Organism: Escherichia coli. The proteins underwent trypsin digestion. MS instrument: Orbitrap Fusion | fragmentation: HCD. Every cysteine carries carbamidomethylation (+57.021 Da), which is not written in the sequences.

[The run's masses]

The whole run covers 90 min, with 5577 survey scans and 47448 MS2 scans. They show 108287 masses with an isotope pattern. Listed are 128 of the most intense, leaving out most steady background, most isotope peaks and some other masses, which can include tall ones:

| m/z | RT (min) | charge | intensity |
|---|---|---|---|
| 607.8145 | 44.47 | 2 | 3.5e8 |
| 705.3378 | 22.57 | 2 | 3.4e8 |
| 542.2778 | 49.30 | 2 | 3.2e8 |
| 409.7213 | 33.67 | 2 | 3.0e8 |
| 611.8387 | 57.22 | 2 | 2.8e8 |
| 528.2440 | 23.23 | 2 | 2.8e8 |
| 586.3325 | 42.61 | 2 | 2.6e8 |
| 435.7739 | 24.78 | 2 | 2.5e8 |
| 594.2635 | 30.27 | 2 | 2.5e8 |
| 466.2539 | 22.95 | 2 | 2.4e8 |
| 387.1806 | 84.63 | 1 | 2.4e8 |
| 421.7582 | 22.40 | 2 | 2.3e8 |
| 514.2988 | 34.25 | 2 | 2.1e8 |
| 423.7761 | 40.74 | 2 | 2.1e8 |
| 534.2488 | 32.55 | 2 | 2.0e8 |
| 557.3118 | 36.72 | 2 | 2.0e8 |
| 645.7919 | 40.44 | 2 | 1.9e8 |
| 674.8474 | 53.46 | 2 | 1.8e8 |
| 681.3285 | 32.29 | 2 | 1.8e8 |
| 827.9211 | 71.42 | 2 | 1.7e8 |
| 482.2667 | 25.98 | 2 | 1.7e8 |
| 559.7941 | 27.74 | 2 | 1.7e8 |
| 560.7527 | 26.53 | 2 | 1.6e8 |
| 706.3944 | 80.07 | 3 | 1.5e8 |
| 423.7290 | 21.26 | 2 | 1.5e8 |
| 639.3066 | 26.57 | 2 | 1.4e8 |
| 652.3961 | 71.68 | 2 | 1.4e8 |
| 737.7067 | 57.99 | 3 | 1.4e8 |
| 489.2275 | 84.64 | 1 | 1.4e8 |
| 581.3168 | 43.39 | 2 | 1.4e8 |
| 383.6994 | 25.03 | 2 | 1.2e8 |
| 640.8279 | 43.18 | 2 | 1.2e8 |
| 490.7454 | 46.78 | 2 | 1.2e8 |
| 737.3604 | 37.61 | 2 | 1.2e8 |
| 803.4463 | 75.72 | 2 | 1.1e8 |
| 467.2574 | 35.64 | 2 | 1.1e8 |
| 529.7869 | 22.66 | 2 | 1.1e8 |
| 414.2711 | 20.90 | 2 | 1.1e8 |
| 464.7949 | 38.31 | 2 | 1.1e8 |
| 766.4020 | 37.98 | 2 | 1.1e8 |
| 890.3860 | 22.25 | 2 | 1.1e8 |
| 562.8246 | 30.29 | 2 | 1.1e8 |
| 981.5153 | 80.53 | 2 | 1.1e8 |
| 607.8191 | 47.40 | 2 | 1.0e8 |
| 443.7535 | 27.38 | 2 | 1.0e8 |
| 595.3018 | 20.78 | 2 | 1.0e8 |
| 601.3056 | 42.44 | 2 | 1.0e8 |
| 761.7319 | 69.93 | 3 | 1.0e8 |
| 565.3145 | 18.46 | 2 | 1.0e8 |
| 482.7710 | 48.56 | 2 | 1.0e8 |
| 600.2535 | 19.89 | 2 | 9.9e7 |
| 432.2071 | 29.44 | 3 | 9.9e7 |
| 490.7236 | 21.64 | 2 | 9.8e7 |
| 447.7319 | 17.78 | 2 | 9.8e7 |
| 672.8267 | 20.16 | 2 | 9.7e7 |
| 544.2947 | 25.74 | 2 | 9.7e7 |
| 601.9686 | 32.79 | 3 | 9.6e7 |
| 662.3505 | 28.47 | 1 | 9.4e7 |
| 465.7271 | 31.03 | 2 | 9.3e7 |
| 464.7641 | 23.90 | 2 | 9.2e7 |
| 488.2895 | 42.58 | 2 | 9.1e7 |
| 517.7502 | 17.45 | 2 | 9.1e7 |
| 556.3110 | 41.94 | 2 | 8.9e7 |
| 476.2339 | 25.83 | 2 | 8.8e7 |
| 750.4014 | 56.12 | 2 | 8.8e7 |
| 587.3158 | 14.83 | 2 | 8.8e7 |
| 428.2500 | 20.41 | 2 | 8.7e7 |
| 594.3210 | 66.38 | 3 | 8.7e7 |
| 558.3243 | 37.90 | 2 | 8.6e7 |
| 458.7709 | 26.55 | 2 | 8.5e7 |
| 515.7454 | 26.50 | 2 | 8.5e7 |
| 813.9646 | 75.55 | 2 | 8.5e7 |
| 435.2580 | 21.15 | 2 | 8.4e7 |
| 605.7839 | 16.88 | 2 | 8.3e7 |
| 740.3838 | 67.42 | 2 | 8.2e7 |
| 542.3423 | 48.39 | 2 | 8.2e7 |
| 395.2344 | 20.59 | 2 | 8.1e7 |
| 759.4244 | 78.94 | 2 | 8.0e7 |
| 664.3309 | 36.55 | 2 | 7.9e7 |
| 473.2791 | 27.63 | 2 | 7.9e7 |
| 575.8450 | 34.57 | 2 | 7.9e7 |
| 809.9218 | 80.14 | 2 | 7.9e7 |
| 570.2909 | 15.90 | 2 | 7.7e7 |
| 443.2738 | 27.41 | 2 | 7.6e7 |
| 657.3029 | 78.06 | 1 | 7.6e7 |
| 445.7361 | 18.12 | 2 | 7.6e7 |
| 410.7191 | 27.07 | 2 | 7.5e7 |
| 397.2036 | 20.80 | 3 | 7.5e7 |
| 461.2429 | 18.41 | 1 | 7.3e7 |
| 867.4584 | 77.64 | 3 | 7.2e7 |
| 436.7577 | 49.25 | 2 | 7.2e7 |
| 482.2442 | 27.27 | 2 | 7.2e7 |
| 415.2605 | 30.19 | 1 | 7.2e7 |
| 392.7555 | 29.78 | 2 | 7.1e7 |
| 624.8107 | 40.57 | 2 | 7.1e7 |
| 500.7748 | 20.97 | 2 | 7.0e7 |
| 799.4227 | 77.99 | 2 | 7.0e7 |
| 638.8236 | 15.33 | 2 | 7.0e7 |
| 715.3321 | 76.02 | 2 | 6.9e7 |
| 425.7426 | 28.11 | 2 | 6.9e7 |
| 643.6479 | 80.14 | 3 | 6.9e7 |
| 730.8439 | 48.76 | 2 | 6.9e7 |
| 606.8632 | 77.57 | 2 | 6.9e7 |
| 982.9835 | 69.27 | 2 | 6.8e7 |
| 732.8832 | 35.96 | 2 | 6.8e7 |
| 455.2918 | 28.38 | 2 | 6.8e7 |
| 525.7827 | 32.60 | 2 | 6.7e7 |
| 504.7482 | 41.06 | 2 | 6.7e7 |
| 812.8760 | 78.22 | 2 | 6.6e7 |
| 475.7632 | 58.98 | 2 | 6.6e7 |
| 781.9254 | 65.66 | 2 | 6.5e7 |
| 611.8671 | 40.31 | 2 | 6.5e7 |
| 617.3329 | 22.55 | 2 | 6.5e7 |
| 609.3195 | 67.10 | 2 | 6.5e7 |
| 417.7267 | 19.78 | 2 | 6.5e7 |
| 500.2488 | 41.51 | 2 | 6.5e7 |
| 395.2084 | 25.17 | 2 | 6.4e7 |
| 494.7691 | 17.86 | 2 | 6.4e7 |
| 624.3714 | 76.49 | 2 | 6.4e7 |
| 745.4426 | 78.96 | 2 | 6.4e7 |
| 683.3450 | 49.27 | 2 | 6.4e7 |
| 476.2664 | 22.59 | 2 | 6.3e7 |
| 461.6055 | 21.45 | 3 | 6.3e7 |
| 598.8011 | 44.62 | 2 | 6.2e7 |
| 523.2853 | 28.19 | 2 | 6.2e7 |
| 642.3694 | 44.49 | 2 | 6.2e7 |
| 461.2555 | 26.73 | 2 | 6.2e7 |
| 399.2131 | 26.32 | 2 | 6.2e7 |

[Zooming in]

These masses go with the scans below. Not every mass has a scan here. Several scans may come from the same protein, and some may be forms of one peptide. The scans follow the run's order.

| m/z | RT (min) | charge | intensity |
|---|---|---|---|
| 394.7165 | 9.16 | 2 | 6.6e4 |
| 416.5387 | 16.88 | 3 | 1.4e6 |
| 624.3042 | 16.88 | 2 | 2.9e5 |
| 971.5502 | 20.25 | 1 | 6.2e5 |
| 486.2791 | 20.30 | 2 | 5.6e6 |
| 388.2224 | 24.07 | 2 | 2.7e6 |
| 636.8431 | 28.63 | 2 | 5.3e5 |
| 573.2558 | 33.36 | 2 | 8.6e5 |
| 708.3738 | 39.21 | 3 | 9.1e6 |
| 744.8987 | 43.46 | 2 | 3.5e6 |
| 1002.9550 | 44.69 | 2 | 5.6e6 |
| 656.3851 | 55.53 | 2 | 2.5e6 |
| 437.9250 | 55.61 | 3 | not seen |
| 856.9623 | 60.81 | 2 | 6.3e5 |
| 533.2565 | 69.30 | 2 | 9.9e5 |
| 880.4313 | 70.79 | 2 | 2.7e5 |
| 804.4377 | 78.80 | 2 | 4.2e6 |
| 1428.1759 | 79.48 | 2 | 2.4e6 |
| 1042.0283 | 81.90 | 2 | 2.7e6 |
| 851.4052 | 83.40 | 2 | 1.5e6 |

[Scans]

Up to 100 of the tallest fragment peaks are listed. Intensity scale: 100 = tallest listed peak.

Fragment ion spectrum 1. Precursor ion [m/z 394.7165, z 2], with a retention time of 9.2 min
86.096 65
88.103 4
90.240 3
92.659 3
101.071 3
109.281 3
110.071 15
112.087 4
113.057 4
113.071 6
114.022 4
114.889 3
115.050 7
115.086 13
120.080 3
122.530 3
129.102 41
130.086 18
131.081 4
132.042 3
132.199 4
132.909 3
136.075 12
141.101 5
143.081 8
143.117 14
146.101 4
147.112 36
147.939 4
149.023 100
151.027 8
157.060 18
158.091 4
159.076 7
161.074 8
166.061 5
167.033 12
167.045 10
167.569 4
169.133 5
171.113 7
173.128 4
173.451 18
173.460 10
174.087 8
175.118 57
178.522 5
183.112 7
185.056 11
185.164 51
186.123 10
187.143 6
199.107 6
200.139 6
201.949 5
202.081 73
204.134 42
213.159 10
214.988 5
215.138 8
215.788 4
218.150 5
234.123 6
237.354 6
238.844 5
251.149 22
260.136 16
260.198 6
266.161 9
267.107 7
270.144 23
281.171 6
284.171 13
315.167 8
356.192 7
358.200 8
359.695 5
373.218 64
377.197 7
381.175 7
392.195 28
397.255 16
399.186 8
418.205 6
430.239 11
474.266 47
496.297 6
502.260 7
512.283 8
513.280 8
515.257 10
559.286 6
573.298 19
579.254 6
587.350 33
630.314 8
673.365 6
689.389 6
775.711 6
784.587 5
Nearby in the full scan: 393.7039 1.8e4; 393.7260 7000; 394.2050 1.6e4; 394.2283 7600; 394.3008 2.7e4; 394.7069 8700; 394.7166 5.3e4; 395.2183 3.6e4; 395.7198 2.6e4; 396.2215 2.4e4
Best hit: SNITPTR
Match confidence: more likely than not, 75%
Other possibilities: anything else, less likely, 25%
Annotation:
86.096 → imm(L/I)
112.087 → imm(R-NH3)
158.091 → y1-NH3
174.087 → a2
175.118 → y1
185.056 → b2-NH3
202.081 → b2
315.167 → b3
356.192 → y3-NH3
373.218 → y3
399.186 → b4-NH3
474.266 → y4
587.350 → y5

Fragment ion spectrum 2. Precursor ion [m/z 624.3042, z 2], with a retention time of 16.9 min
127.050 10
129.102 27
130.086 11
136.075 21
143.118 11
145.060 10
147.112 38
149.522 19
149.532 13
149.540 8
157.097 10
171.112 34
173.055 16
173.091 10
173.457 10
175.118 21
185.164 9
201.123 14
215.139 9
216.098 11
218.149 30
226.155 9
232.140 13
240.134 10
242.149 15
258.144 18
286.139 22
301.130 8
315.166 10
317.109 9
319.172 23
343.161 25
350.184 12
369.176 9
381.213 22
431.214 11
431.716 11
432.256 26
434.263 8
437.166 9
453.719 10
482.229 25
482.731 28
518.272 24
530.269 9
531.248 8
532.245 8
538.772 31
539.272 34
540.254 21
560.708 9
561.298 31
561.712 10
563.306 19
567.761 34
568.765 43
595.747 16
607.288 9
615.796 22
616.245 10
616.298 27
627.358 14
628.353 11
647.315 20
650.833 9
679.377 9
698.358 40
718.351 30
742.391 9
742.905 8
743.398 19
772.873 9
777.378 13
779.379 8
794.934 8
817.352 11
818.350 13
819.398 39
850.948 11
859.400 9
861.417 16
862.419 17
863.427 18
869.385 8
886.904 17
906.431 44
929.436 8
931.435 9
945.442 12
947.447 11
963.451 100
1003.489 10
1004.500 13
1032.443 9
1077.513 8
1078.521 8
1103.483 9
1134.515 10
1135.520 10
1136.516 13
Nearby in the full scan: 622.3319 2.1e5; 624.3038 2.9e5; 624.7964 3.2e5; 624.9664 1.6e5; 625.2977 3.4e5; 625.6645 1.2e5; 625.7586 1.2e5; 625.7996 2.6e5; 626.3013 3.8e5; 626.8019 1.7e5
Best hit: IGSEYHELSGR
Match confidence: almost certain, 99%
Other possibilities: none in contention
Annotation:
136.075 → imm(Y)
143.118 → a2
171.112 → b2
175.118 → y1
232.140 → y2
240.134 → b3-H2O
258.144 → b3
319.172 → y3
369.176 → b4-H2O
431.214 → y7^2
431.716 → y7^2+i
432.256 → y4
437.166 → internal GSEY
561.298 → y5
567.761 → y10^2
615.796 → parent-NH3^2
616.298 → parent-NH3^2+i
698.358 → y6
861.417 → y7
862.419 → y7+i
863.427 → y7+2i
929.436 → b8
1134.515 → y10
1135.520 → y10+i
1136.516 → y10+2i
Probably co-isolated: GDIGSTAEHYAK, charge 2, m/z 624.80; its peaks: y1 147.112, b2 173.055, y2 218.149, b3 286.139, b4 343.161, y3 381.213, y4 518.272, y5 647.315, y6 718.351, y7 819.398, y8 906.431, y9 963.451

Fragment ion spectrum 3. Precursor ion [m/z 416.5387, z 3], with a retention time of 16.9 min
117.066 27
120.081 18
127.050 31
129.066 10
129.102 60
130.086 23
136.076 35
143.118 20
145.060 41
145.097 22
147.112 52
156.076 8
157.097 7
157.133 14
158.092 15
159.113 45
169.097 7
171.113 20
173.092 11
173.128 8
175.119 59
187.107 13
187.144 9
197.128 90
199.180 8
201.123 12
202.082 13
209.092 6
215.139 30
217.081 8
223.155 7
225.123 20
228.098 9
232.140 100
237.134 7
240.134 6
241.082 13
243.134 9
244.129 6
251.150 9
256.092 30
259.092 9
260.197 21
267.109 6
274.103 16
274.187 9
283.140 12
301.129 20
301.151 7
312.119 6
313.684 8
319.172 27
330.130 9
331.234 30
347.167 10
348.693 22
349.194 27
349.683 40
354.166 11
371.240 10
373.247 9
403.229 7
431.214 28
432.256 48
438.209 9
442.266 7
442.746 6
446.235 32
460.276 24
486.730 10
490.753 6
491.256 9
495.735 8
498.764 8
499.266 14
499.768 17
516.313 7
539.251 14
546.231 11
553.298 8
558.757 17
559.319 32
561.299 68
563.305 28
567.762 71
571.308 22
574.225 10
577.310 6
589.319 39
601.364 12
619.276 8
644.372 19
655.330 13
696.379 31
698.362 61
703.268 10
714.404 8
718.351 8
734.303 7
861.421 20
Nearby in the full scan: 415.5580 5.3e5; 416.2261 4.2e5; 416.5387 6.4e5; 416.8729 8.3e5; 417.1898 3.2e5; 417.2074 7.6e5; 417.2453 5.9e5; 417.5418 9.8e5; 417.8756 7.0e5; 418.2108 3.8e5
The same neutral mass as scan 2, in a different charge state and at about the same time. Recurring here: that scan's y2, y3, y4, y5, y6, y7, y7^2 and y10^2.
Best hit: IGSEYHELSGR
Match confidence: almost certain, 99%
Other possibilities: none in contention
Annotation:
136.076 → imm(Y)
143.118 → a2
158.092 → y1-NH3
171.113 → b2
175.119 → y1
232.140 → y2
240.134 → b3-H2O
256.092 → internal GSE-H2O
274.103 → internal GSE
319.172 → y3
349.683 → y6^2
431.214 → y7^2
432.256 → y4
486.730 → y8-H2O^2
495.735 → y8^2
539.251 → y9^2
558.757 → y10-H2O^2
561.299 → y5
567.762 → y10^2
698.362 → y6
861.421 → y7

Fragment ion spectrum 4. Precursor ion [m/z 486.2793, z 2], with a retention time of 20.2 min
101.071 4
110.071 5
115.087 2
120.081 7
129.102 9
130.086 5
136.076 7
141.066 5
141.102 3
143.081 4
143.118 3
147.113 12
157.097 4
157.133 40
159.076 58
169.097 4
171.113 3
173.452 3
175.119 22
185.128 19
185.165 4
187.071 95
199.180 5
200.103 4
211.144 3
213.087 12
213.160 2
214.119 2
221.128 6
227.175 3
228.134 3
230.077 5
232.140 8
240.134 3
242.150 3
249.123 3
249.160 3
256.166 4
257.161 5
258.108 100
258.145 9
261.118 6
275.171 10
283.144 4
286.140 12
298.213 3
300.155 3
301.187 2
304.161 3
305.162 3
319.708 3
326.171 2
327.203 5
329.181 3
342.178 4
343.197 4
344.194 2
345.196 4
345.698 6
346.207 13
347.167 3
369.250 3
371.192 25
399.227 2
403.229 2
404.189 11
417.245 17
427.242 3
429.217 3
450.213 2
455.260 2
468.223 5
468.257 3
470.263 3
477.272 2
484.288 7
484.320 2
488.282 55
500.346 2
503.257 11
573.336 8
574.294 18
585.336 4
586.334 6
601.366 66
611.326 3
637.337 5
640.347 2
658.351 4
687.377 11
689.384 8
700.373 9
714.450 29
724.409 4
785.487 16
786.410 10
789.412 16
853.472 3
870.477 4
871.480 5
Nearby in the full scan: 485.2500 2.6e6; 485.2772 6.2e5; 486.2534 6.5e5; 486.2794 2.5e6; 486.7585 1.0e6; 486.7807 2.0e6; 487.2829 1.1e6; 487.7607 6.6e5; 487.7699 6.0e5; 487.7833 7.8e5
Best hit: DAALIAAAQK
Match confidence: almost certain, 99%
Other possibilities: none in contention
Annotation:
101.071 → imm(Q)
115.087 → internal AA-CO
129.102 → y1-H2O
130.086 → y1-NH3
143.081 → internal AA
147.113 → y1
157.133 → internal AL-CO
159.076 → a2
185.128 → internal AL
187.071 → b2
199.180 → internal LI-CO
200.103 → internal AQ
214.119 → internal AAA
227.175 → internal LI
256.166 → internal AAL
257.161 → y2-H2O
258.108 → b3
258.145 → y2-NH3
275.171 → y2
298.213 → internal ALI
301.187 → y6^2
327.203 → internal IAAA
329.181 → y3-NH3
342.178 → internal AAAQ
343.197 → a4
346.207 → y3
369.250 → internal AALI
371.192 → b4
417.245 → y4
477.272 → parent-H2O^2
488.282 → y5
601.366 → y6
714.450 → y7
785.487 → y8

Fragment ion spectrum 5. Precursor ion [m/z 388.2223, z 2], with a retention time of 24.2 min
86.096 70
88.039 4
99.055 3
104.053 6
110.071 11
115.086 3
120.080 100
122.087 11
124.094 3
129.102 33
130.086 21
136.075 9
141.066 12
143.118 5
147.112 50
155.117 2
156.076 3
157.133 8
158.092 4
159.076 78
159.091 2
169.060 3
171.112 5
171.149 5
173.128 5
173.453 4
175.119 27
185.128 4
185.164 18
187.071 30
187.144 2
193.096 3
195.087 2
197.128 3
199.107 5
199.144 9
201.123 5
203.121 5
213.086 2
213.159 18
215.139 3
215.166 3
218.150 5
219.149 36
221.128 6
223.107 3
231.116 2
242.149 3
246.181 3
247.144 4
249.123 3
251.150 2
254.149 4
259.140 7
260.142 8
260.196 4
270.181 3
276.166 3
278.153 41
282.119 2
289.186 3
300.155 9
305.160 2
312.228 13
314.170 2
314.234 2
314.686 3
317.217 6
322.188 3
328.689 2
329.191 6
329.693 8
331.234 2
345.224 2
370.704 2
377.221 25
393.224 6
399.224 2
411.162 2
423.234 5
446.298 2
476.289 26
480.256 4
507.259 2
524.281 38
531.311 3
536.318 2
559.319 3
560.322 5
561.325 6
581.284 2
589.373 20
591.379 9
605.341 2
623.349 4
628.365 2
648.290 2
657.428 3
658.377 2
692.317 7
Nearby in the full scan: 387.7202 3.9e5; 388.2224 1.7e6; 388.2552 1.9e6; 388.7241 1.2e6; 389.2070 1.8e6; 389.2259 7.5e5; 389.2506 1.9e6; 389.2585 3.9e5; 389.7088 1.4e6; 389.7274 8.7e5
Best hit: DALVVMK
Match confidence: almost certain, 99%
Other possibilities: none in contention
Annotation:
86.096 → imm(L/I)
88.039 → a1
104.053 → imm(M)
129.102 → y1-H2O
130.086 → y1-NH3
147.112 → y1
159.076 → a2
169.060 → b2-H2O
187.071 → b2
260.142 → y2-H2O
278.153 → y2
300.155 → b3
312.228 → internal LVV
377.221 → y3
399.224 → b4
476.289 → y4
589.373 → y5

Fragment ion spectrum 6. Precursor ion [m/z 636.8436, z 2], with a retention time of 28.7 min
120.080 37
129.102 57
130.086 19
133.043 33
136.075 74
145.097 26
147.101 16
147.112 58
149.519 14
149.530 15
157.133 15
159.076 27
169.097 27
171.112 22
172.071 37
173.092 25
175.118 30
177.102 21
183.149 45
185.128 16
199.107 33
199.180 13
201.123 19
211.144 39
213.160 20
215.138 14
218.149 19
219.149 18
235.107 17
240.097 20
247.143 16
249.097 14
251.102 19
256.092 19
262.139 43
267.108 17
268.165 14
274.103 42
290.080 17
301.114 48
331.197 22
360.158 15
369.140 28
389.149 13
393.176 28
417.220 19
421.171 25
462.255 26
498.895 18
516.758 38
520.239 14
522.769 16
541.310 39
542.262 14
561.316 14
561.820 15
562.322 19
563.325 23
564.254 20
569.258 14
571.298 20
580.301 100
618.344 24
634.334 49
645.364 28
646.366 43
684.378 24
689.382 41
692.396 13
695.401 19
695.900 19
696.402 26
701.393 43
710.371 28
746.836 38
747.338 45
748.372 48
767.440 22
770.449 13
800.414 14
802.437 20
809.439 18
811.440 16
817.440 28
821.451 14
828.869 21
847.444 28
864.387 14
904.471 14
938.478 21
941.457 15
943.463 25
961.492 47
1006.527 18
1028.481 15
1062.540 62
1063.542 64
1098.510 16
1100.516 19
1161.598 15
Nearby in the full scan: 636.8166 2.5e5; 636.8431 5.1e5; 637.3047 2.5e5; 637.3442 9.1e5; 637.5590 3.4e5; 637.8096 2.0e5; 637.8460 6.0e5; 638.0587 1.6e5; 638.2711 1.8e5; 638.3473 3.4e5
Best hit: LPTGSGANISIDK
Match confidence: almost certain, 99%
Other possibilities: none in contention
Annotation:
129.102 → y1-H2O
130.086 → y1-NH3
147.112 → y1
183.149 → a2
211.144 → b2
262.139 → y2
462.255 → y4
522.769 → y11-H2O^2
571.298 → y12-H2O^2
580.301 → y12^2
689.382 → y6
800.414 → y8-NH3
817.440 → y8
904.471 → y9
961.492 → y10
1062.540 → y11
1063.542 → y11+i

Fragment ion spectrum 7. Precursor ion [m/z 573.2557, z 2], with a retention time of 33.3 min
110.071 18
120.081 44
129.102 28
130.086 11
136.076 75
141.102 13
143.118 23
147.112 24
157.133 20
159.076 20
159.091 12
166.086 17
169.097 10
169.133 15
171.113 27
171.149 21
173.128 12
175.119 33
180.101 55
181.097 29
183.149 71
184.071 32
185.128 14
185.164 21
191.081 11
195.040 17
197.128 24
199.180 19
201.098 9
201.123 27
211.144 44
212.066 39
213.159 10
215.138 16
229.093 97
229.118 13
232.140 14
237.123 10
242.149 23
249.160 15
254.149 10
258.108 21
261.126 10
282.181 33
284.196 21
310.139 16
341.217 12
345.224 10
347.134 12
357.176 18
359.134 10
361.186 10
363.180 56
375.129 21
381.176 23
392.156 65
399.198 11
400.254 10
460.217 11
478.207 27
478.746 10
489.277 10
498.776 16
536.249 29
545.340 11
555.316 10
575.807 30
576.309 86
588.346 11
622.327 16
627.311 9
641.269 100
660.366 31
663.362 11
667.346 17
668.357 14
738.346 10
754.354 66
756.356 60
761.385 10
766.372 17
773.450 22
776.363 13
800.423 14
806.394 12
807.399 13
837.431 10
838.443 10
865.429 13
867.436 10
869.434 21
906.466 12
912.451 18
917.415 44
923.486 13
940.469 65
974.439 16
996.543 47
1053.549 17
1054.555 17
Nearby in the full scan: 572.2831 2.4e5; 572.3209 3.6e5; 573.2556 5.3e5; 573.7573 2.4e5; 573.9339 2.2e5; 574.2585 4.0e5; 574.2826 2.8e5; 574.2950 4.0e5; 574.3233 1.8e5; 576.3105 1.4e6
Best hit: NNYIYDMGR
Match confidence: almost certain, 99%
Other possibilities: none in contention
Annotation:
136.076 → imm(Y)
175.119 → y1
201.098 → a2
212.066 → b2-NH3
229.093 → b2
232.140 → y2
363.180 → y3
375.129 → b3-NH3
392.156 → b3
478.207 → y4
641.269 → y5
754.354 → y6
917.415 → y7

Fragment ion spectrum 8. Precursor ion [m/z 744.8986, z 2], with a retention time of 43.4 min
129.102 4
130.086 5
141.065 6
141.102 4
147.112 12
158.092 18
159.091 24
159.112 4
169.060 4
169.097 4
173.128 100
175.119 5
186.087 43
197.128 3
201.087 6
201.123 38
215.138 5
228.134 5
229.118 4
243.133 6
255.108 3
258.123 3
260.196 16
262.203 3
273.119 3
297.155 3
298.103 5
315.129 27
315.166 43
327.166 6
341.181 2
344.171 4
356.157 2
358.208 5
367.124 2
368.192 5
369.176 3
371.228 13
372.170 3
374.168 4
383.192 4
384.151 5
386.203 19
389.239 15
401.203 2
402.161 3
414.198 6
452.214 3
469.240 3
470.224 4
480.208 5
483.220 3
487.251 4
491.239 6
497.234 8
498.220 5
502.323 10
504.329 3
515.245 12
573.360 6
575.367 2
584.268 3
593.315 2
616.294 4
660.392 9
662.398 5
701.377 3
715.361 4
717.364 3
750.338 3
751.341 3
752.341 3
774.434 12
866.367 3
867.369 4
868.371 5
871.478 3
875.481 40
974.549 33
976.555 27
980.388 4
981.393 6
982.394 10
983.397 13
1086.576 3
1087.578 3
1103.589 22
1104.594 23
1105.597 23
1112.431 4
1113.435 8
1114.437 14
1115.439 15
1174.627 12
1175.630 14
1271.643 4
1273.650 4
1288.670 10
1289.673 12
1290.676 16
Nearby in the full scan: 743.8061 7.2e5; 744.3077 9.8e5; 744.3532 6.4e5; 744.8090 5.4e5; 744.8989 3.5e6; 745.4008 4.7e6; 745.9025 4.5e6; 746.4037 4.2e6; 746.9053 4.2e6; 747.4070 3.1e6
Best hit: SINAEVTNSAIELK
Match confidence: almost certain, 99%
Other possibilities: none in contention
Annotation:
129.102 → y1-H2O
130.086 → y1-NH3
147.112 → y1
158.092 → internal NA-CO
173.128 → a2
186.087 → internal NA
201.087 → internal AE
201.123 → b2
215.138 → internal IE-CO
228.134 → internal IN
229.118 → internal EV
243.133 → internal IE
255.108 → internal NSA-H2O
260.196 → y2
273.119 → internal NSA
297.155 → b3-H2O
315.129 → internal NAE
315.166 → b3
358.208 → a4
368.192 → b4-H2O
369.176 → b4-NH3
371.228 → y3-H2O
374.168 → internal TNSA
386.203 → b4
389.239 → y3
401.203 → internal AEVT
414.198 → internal NAEV
487.251 → a5
497.234 → b5-H2O
498.220 → b5-NH3
502.323 → y4
515.245 → b5
573.360 → y5
660.392 → y6
701.377 → y13^2
715.361 → b7
774.434 → y7
875.481 → y8
974.549 → y9
1103.589 → y10
1104.594 → y10+i
1105.597 → y10+2i
1174.627 → y11
1175.630 → y11+i
1271.643 → y12-NH3
1288.670 → y12
1289.673 → y12+i
1290.676 → y12+2i

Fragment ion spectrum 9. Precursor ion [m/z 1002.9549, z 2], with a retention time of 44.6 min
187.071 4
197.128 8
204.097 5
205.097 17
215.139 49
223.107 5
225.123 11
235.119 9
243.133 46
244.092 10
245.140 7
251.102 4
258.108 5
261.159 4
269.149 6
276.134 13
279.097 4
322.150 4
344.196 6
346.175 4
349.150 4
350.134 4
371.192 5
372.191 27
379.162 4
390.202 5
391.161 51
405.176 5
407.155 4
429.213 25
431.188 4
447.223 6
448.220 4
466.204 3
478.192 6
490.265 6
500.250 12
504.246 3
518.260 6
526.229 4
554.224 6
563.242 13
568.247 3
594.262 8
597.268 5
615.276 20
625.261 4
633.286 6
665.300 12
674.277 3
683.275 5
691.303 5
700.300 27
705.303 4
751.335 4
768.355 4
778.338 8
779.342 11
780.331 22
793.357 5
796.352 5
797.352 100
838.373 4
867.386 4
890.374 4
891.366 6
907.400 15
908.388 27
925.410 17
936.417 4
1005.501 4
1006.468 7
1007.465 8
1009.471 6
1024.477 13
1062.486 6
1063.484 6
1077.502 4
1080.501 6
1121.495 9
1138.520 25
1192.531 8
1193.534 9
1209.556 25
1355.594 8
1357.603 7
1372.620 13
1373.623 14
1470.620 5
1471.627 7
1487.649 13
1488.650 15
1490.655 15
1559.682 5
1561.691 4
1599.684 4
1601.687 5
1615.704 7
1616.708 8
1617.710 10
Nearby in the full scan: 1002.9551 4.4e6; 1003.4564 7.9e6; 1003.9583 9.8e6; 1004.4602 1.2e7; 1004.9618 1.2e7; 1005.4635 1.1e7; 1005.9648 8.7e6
Best hit: no peptide assigned

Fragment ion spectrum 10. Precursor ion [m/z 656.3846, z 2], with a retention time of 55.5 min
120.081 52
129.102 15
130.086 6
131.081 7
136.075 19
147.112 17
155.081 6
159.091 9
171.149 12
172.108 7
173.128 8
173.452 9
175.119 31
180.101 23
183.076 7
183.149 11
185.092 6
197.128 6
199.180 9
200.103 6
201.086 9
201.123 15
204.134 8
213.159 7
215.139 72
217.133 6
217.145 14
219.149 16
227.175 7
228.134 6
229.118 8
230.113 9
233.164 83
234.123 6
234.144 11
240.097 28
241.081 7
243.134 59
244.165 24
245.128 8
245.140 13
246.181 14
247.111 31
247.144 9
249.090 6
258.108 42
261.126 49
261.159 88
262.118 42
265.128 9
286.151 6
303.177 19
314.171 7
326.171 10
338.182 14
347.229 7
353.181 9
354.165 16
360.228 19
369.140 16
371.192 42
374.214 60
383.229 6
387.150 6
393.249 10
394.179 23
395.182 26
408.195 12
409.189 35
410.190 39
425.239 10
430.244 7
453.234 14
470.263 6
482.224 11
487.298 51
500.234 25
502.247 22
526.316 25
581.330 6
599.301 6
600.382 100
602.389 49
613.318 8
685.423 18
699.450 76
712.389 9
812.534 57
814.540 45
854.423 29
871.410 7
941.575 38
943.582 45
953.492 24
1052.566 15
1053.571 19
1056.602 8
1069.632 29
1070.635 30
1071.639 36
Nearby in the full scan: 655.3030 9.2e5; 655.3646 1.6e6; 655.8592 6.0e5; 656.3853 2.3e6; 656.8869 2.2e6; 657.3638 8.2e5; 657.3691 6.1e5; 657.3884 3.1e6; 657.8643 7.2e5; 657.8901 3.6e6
Best hit: LEQELVLLAQR
Match confidence: almost certain, 99%
Other possibilities: none in contention
Annotation:
175.119 → y1
215.139 → a2
243.134 → b2
286.151 → y2-NH3
303.177 → y2
353.181 → b3-H2O
354.165 → b3-NH3
369.140 → internal EQE-H2O
371.192 → b3
374.214 → y3
387.150 → internal EQE
470.263 → internal QELV
482.224 → b4-H2O
487.298 → y4
500.234 → b4
526.316 → y9-H2O^2
600.382 → y5
613.318 → b5
699.450 → y6
712.389 → b6
812.534 → y7
941.575 → y8
1069.632 → y9
1070.635 → y9+i
1071.639 → y9+2i

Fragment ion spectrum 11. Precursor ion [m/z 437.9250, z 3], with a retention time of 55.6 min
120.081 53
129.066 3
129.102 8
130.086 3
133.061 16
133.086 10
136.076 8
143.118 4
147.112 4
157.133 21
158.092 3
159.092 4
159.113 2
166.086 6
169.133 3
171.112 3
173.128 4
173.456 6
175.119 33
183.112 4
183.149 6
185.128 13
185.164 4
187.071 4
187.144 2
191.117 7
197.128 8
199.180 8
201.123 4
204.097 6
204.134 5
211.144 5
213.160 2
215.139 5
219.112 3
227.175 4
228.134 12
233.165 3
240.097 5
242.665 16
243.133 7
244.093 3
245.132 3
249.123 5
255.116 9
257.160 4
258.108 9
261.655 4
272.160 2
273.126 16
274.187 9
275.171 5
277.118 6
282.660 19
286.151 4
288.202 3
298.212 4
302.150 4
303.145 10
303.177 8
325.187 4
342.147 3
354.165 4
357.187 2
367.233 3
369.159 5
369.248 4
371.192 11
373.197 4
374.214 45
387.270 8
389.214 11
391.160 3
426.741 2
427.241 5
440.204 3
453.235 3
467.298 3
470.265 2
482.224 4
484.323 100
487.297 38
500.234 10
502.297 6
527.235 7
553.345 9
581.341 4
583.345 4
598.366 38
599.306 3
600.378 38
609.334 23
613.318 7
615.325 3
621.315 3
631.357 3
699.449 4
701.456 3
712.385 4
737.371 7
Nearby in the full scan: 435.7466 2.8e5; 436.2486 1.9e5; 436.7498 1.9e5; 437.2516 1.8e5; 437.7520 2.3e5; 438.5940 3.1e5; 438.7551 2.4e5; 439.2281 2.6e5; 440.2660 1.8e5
The same neutral mass as scan 10, at another charge and at about the same time. Recurring here: that scan's b5, b6, y1, y2, y3, y4, y5 and y6.
Best hit: LEQELVLLAQR
Match confidence: almost certain, 99%
Other possibilities: none in contention
Annotation:
158.092 → y1-NH3
175.119 → y1
215.139 → a2
243.133 → b2
286.151 → y2-NH3
298.212 → internal LLA
303.177 → y2
354.165 → b3-NH3
357.187 → y3-NH3
371.192 → b3
374.214 → y3
482.224 → b4-H2O
487.297 → y4
500.234 → b4
600.378 → y5
613.318 → b5
699.449 → y6
712.385 → b6

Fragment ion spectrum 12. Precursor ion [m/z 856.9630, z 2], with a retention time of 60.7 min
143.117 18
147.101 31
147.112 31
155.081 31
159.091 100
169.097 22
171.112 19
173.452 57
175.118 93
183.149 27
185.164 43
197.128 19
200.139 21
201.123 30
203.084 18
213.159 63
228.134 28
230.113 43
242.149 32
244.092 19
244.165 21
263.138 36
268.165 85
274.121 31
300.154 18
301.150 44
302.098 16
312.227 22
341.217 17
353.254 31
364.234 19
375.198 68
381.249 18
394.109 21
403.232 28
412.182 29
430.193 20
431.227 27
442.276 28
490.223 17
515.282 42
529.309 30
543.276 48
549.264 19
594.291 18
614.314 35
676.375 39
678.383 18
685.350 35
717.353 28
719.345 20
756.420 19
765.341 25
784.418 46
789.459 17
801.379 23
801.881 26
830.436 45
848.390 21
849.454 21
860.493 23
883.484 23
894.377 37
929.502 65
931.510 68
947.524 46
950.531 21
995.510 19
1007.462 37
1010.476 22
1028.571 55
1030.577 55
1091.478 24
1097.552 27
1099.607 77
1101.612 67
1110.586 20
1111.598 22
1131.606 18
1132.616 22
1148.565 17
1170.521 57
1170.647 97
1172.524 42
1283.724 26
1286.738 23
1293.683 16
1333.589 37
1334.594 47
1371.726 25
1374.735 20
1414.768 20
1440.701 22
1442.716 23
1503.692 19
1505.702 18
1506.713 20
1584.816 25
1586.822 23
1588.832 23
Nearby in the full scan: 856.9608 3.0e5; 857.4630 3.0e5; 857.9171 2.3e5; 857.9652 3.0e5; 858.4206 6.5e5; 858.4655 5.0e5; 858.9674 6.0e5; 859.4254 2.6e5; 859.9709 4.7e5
Best hit: KGDEIAAVVLQVDAER
Match confidence: almost certain, 99%
Other possibilities: none in contention
Annotation:
169.097 → b2-NH3
175.118 → y1
242.149 → internal AAV
301.150 → b3
302.098 → internal GDE
312.227 → internal VVL
341.217 → internal VLQ
375.198 → y3
412.182 → b4-H2O
430.193 → b4
490.223 → y4
515.282 → a5
543.276 → b5
614.314 → b6
685.350 → b7
717.353 → y6
756.420 → a8
784.418 → b8
830.436 → y7
883.484 → b9
929.502 → y8
1028.571 → y9
1099.607 → y10
1170.647 → y11
1283.724 → y12
1584.816 → y15

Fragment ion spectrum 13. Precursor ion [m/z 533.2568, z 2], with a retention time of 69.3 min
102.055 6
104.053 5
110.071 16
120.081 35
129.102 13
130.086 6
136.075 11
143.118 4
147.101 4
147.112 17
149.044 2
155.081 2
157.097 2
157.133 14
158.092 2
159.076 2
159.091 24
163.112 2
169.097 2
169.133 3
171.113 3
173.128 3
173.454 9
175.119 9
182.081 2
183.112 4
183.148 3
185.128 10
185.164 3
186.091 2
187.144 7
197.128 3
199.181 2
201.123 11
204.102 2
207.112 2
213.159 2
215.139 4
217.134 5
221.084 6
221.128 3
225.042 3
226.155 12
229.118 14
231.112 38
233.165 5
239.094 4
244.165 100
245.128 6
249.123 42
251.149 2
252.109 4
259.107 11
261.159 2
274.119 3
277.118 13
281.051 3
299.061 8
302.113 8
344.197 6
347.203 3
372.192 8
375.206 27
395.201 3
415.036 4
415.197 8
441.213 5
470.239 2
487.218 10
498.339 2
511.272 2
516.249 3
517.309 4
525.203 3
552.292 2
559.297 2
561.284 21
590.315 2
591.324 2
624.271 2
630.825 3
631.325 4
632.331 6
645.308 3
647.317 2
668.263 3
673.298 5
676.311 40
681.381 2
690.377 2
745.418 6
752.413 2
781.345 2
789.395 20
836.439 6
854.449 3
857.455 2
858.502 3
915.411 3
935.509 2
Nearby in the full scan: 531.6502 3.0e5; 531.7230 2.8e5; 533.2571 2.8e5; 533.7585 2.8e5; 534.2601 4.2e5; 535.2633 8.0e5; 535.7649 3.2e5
Best hit: EFLDWMPK
Match confidence: almost certain, 99%
Other possibilities: none in contention
Annotation:
102.055 → a1
104.053 → imm(M)
120.081 → imm(F)
129.102 → y1-H2O
130.086 → y1-NH3
147.112 → y1
159.091 → imm(W)
201.123 → internal LD-CO
226.155 → y2-H2O
229.118 → internal LD
233.165 → internal FL-CO
244.165 → y2
249.123 → a2
259.107 → b2-H2O
261.159 → internal FL
274.119 → internal DW-CO
277.118 → b2
302.113 → internal DW
372.192 → b3-H2O
375.206 → y3
395.201 → y6^2
415.197 → internal LDW
487.218 → b4-H2O
561.284 → y4
673.298 → b5-H2O
676.311 → y5
789.395 → y6

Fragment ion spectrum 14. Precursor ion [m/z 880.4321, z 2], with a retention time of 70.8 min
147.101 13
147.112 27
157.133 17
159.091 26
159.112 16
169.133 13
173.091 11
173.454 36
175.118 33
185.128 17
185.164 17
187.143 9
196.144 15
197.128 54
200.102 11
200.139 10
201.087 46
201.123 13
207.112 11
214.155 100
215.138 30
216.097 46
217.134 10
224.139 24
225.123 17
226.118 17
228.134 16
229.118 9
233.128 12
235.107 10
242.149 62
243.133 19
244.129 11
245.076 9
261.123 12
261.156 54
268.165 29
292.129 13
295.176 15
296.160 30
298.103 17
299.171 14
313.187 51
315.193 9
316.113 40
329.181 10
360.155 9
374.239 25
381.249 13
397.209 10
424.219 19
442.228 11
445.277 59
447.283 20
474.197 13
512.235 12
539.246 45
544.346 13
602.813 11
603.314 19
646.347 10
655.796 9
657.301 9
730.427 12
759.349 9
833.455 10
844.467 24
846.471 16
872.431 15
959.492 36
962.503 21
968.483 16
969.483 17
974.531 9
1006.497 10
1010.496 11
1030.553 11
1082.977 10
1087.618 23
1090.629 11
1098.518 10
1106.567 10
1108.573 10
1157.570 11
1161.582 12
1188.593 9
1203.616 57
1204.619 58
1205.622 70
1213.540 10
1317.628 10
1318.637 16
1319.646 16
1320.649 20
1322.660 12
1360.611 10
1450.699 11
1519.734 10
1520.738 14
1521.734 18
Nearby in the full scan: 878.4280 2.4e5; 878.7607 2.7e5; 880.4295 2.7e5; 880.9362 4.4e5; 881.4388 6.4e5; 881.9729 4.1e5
Best hit: QLAEDPFN[+0.9840]NWVALNK
Match confidence: highly likely, 95%
Other possibilities: none in contention
Annotation:
147.112 → y1
159.091 → imm(W)
214.155 → a2
224.139 → b2-H2O
225.123 → b2-NH3
242.149 → b2
244.129 → y2-NH3
261.156 → y2
295.176 → b3-H2O
296.160 → b3-NH3
298.103 → internal AED-H2O
299.171 → internal ALN
313.187 → b3
316.113 → internal AED
360.155 → internal DPF
374.239 → y3
424.219 → b4-H2O
442.228 → b4
445.277 → y4
474.197 → internal PFN[+0.9840]N
539.246 → b5-H2O
544.346 → y5
730.427 → y6
759.349 → internal PFN[+0.9840]NWV
844.467 → y7
959.492 → y8
1106.567 → y9
1203.616 → y10
1204.619 → y10+i
1205.622 → y10+2i
1318.637 → y11
1319.646 → y11+i
1320.649 → y11+2i

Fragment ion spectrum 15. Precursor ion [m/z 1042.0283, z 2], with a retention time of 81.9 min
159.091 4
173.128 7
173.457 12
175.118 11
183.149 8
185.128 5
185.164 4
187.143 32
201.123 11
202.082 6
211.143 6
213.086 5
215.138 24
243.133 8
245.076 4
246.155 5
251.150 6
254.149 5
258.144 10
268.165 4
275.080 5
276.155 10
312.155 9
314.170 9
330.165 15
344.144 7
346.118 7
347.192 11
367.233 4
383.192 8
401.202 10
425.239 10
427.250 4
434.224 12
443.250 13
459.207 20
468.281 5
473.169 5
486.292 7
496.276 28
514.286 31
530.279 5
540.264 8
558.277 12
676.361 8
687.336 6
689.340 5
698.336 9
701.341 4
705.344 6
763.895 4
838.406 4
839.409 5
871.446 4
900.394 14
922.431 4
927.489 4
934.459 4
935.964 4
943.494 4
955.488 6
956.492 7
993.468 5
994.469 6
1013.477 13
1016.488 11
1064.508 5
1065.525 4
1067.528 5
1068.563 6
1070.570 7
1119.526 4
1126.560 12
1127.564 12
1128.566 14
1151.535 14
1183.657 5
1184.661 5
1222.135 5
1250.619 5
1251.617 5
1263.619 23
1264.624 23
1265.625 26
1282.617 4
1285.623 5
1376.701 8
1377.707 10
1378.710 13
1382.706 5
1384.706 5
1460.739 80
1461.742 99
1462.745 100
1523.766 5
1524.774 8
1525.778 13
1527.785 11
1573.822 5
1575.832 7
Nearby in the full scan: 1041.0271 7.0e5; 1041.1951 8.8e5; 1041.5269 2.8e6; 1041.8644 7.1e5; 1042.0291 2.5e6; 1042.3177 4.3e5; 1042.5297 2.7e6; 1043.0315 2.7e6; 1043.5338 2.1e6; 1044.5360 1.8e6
Best hit: TIEDVFIHLLSDTYSAEK selected as M+2
Match confidence: highly likely, 95%
Other possibilities: none in contention
Annotation:
187.143 → a2
215.138 → b2
258.144 → y2-H2O
276.155 → y2
330.165 → y3-NH3
344.144 → internal EDV
347.192 → y3
434.224 → y4
459.207 → b4
530.279 → a5
540.264 → b5-H2O
558.277 → b5
687.336 → b6-H2O
698.336 → y6
705.344 → b6
900.394 → y8
927.489 → a8
955.488 → b8
956.492 → b8+i
1013.477 → y9
1068.563 → b9
1126.560 → y10
1127.564 → y10+i
1128.566 → y10+2i
1263.619 → y11
1264.624 → y11+i
1265.625 → y11+2i
1376.701 → y12
1377.707 → y12+i
1378.710 → y12+2i
1523.766 → y13
1524.774 → y13+i
1525.778 → y13+2i

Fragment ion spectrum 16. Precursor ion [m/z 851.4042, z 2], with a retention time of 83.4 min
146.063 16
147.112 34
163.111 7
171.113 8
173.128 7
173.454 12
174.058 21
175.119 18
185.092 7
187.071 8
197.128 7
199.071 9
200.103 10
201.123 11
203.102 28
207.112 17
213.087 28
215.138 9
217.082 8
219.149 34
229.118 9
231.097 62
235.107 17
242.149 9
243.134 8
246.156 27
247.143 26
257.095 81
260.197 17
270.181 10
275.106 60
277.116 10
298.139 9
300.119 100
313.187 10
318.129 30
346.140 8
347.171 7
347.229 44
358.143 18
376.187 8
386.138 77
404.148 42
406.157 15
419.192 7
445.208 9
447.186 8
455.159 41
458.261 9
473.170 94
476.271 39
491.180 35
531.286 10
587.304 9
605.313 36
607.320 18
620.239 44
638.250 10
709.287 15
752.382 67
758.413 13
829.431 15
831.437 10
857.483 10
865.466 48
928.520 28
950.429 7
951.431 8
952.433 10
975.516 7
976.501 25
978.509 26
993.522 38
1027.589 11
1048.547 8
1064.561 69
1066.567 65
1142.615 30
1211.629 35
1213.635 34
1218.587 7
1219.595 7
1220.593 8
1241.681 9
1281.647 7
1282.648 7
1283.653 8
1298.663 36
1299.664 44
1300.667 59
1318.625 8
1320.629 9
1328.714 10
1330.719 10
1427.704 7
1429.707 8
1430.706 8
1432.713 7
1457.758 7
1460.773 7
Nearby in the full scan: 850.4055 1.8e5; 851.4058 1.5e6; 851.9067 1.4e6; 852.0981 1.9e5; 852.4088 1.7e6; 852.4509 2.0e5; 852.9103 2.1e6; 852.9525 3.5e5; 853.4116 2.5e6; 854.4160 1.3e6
Best hit: [+42.0106]-MTESFAQLFEESLK
Match confidence: almost certain, 99%
Other possibilities: none in contention
Annotation:
146.063 → a1
147.112 → y1
173.128 → internal SL-CO
174.058 → b1
199.071 → internal ES-H2O
200.103 → internal AQ
201.123 → internal SL
203.102 → internal TE-CO
207.112 → internal SF-CO
213.087 → internal TE-H2O
217.082 → internal ES
231.097 → internal TE
235.107 → internal SF
242.149 → internal QL
257.095 → b2-H2O
260.197 → y2
275.106 → b2
277.116 → internal FE
300.119 → internal TES-H2O
313.187 → internal AQL
318.129 → internal TES
347.171 → internal FAQ
347.229 → y3
386.138 → b3-H2O
404.148 → b3
406.157 → internal FEE
458.261 → y4-H2O
473.170 → b4-H2O
476.271 → y4
491.180 → b4
587.304 → y5-H2O
605.313 → y5
620.239 → b5-H2O
638.250 → b5
709.287 → b6
752.382 → y6
865.466 → y7
950.429 → b8
951.431 → b8+i
952.433 → b8+2i
975.516 → y8-H2O
976.501 → y8-NH3
993.522 → y8
1064.561 → y9
1211.629 → y10
1298.663 → y11
1299.664 → y11+i
1300.667 → y11+2i
1427.704 → y12

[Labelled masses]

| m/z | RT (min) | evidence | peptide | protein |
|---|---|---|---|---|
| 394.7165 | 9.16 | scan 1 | SNITPTR (uncertain) | accD, if the peptide is right |
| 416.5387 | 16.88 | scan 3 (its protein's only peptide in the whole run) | IGSEYHELSGR | dgkA (rests on one peptide) |
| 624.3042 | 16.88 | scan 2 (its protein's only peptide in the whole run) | IGSEYHELSGR | dgkA (rests on one peptide) |
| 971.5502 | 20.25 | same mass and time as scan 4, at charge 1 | DAALIAAAQK | yciF |
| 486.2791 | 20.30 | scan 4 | DAALIAAAQK | yciF |
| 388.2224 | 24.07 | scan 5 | DALVVMK | accD |
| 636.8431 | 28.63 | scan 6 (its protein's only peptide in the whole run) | LPTGSGANISIDK | ispE (rests on one peptide) |
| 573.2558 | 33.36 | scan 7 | NNYIYDMGR | tsx |
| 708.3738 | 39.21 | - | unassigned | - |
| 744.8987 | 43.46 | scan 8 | SINAEVTNSAIELK | yicC |
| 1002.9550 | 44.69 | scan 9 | unassigned | - |
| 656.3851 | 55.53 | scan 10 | LEQELVLLAQR | yicC |
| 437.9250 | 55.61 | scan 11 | LEQELVLLAQR | yicC |
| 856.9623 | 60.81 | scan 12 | KGDEIAAVVLQVDAER | rpsA |
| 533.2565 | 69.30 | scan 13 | EFLDWMPK | nuoC |
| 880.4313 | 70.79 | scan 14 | QLAEDPFN[+0.9840]NWVALNK | rpsA |
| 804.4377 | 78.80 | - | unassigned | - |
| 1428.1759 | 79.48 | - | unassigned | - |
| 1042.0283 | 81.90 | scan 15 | TIEDVFIHLLSDTYSAEK selected as M+2 | yciF |
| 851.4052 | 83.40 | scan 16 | [+42.0106]-MTESFAQLFEESLK | rpsA |

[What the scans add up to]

- Scans 4 and 15: 2 peptides of Protein YciF (yciF, P21362). These scans cover residues 5-22 and 99-108 of its 166 residues.
- Scans 8, 10 and 11: 2 peptides of Endoribonuclease YicC (yicC, P23839). These scans cover residues 201-211 and 260-273 of its 287 residues.
- Scans 12, 14 and 16: 3 peptides of Small ribosomal subunit protein bS1 (rpsA, P0AG69). These scans cover residues 1-14, 411-426 and 435-449 of its 557 residues.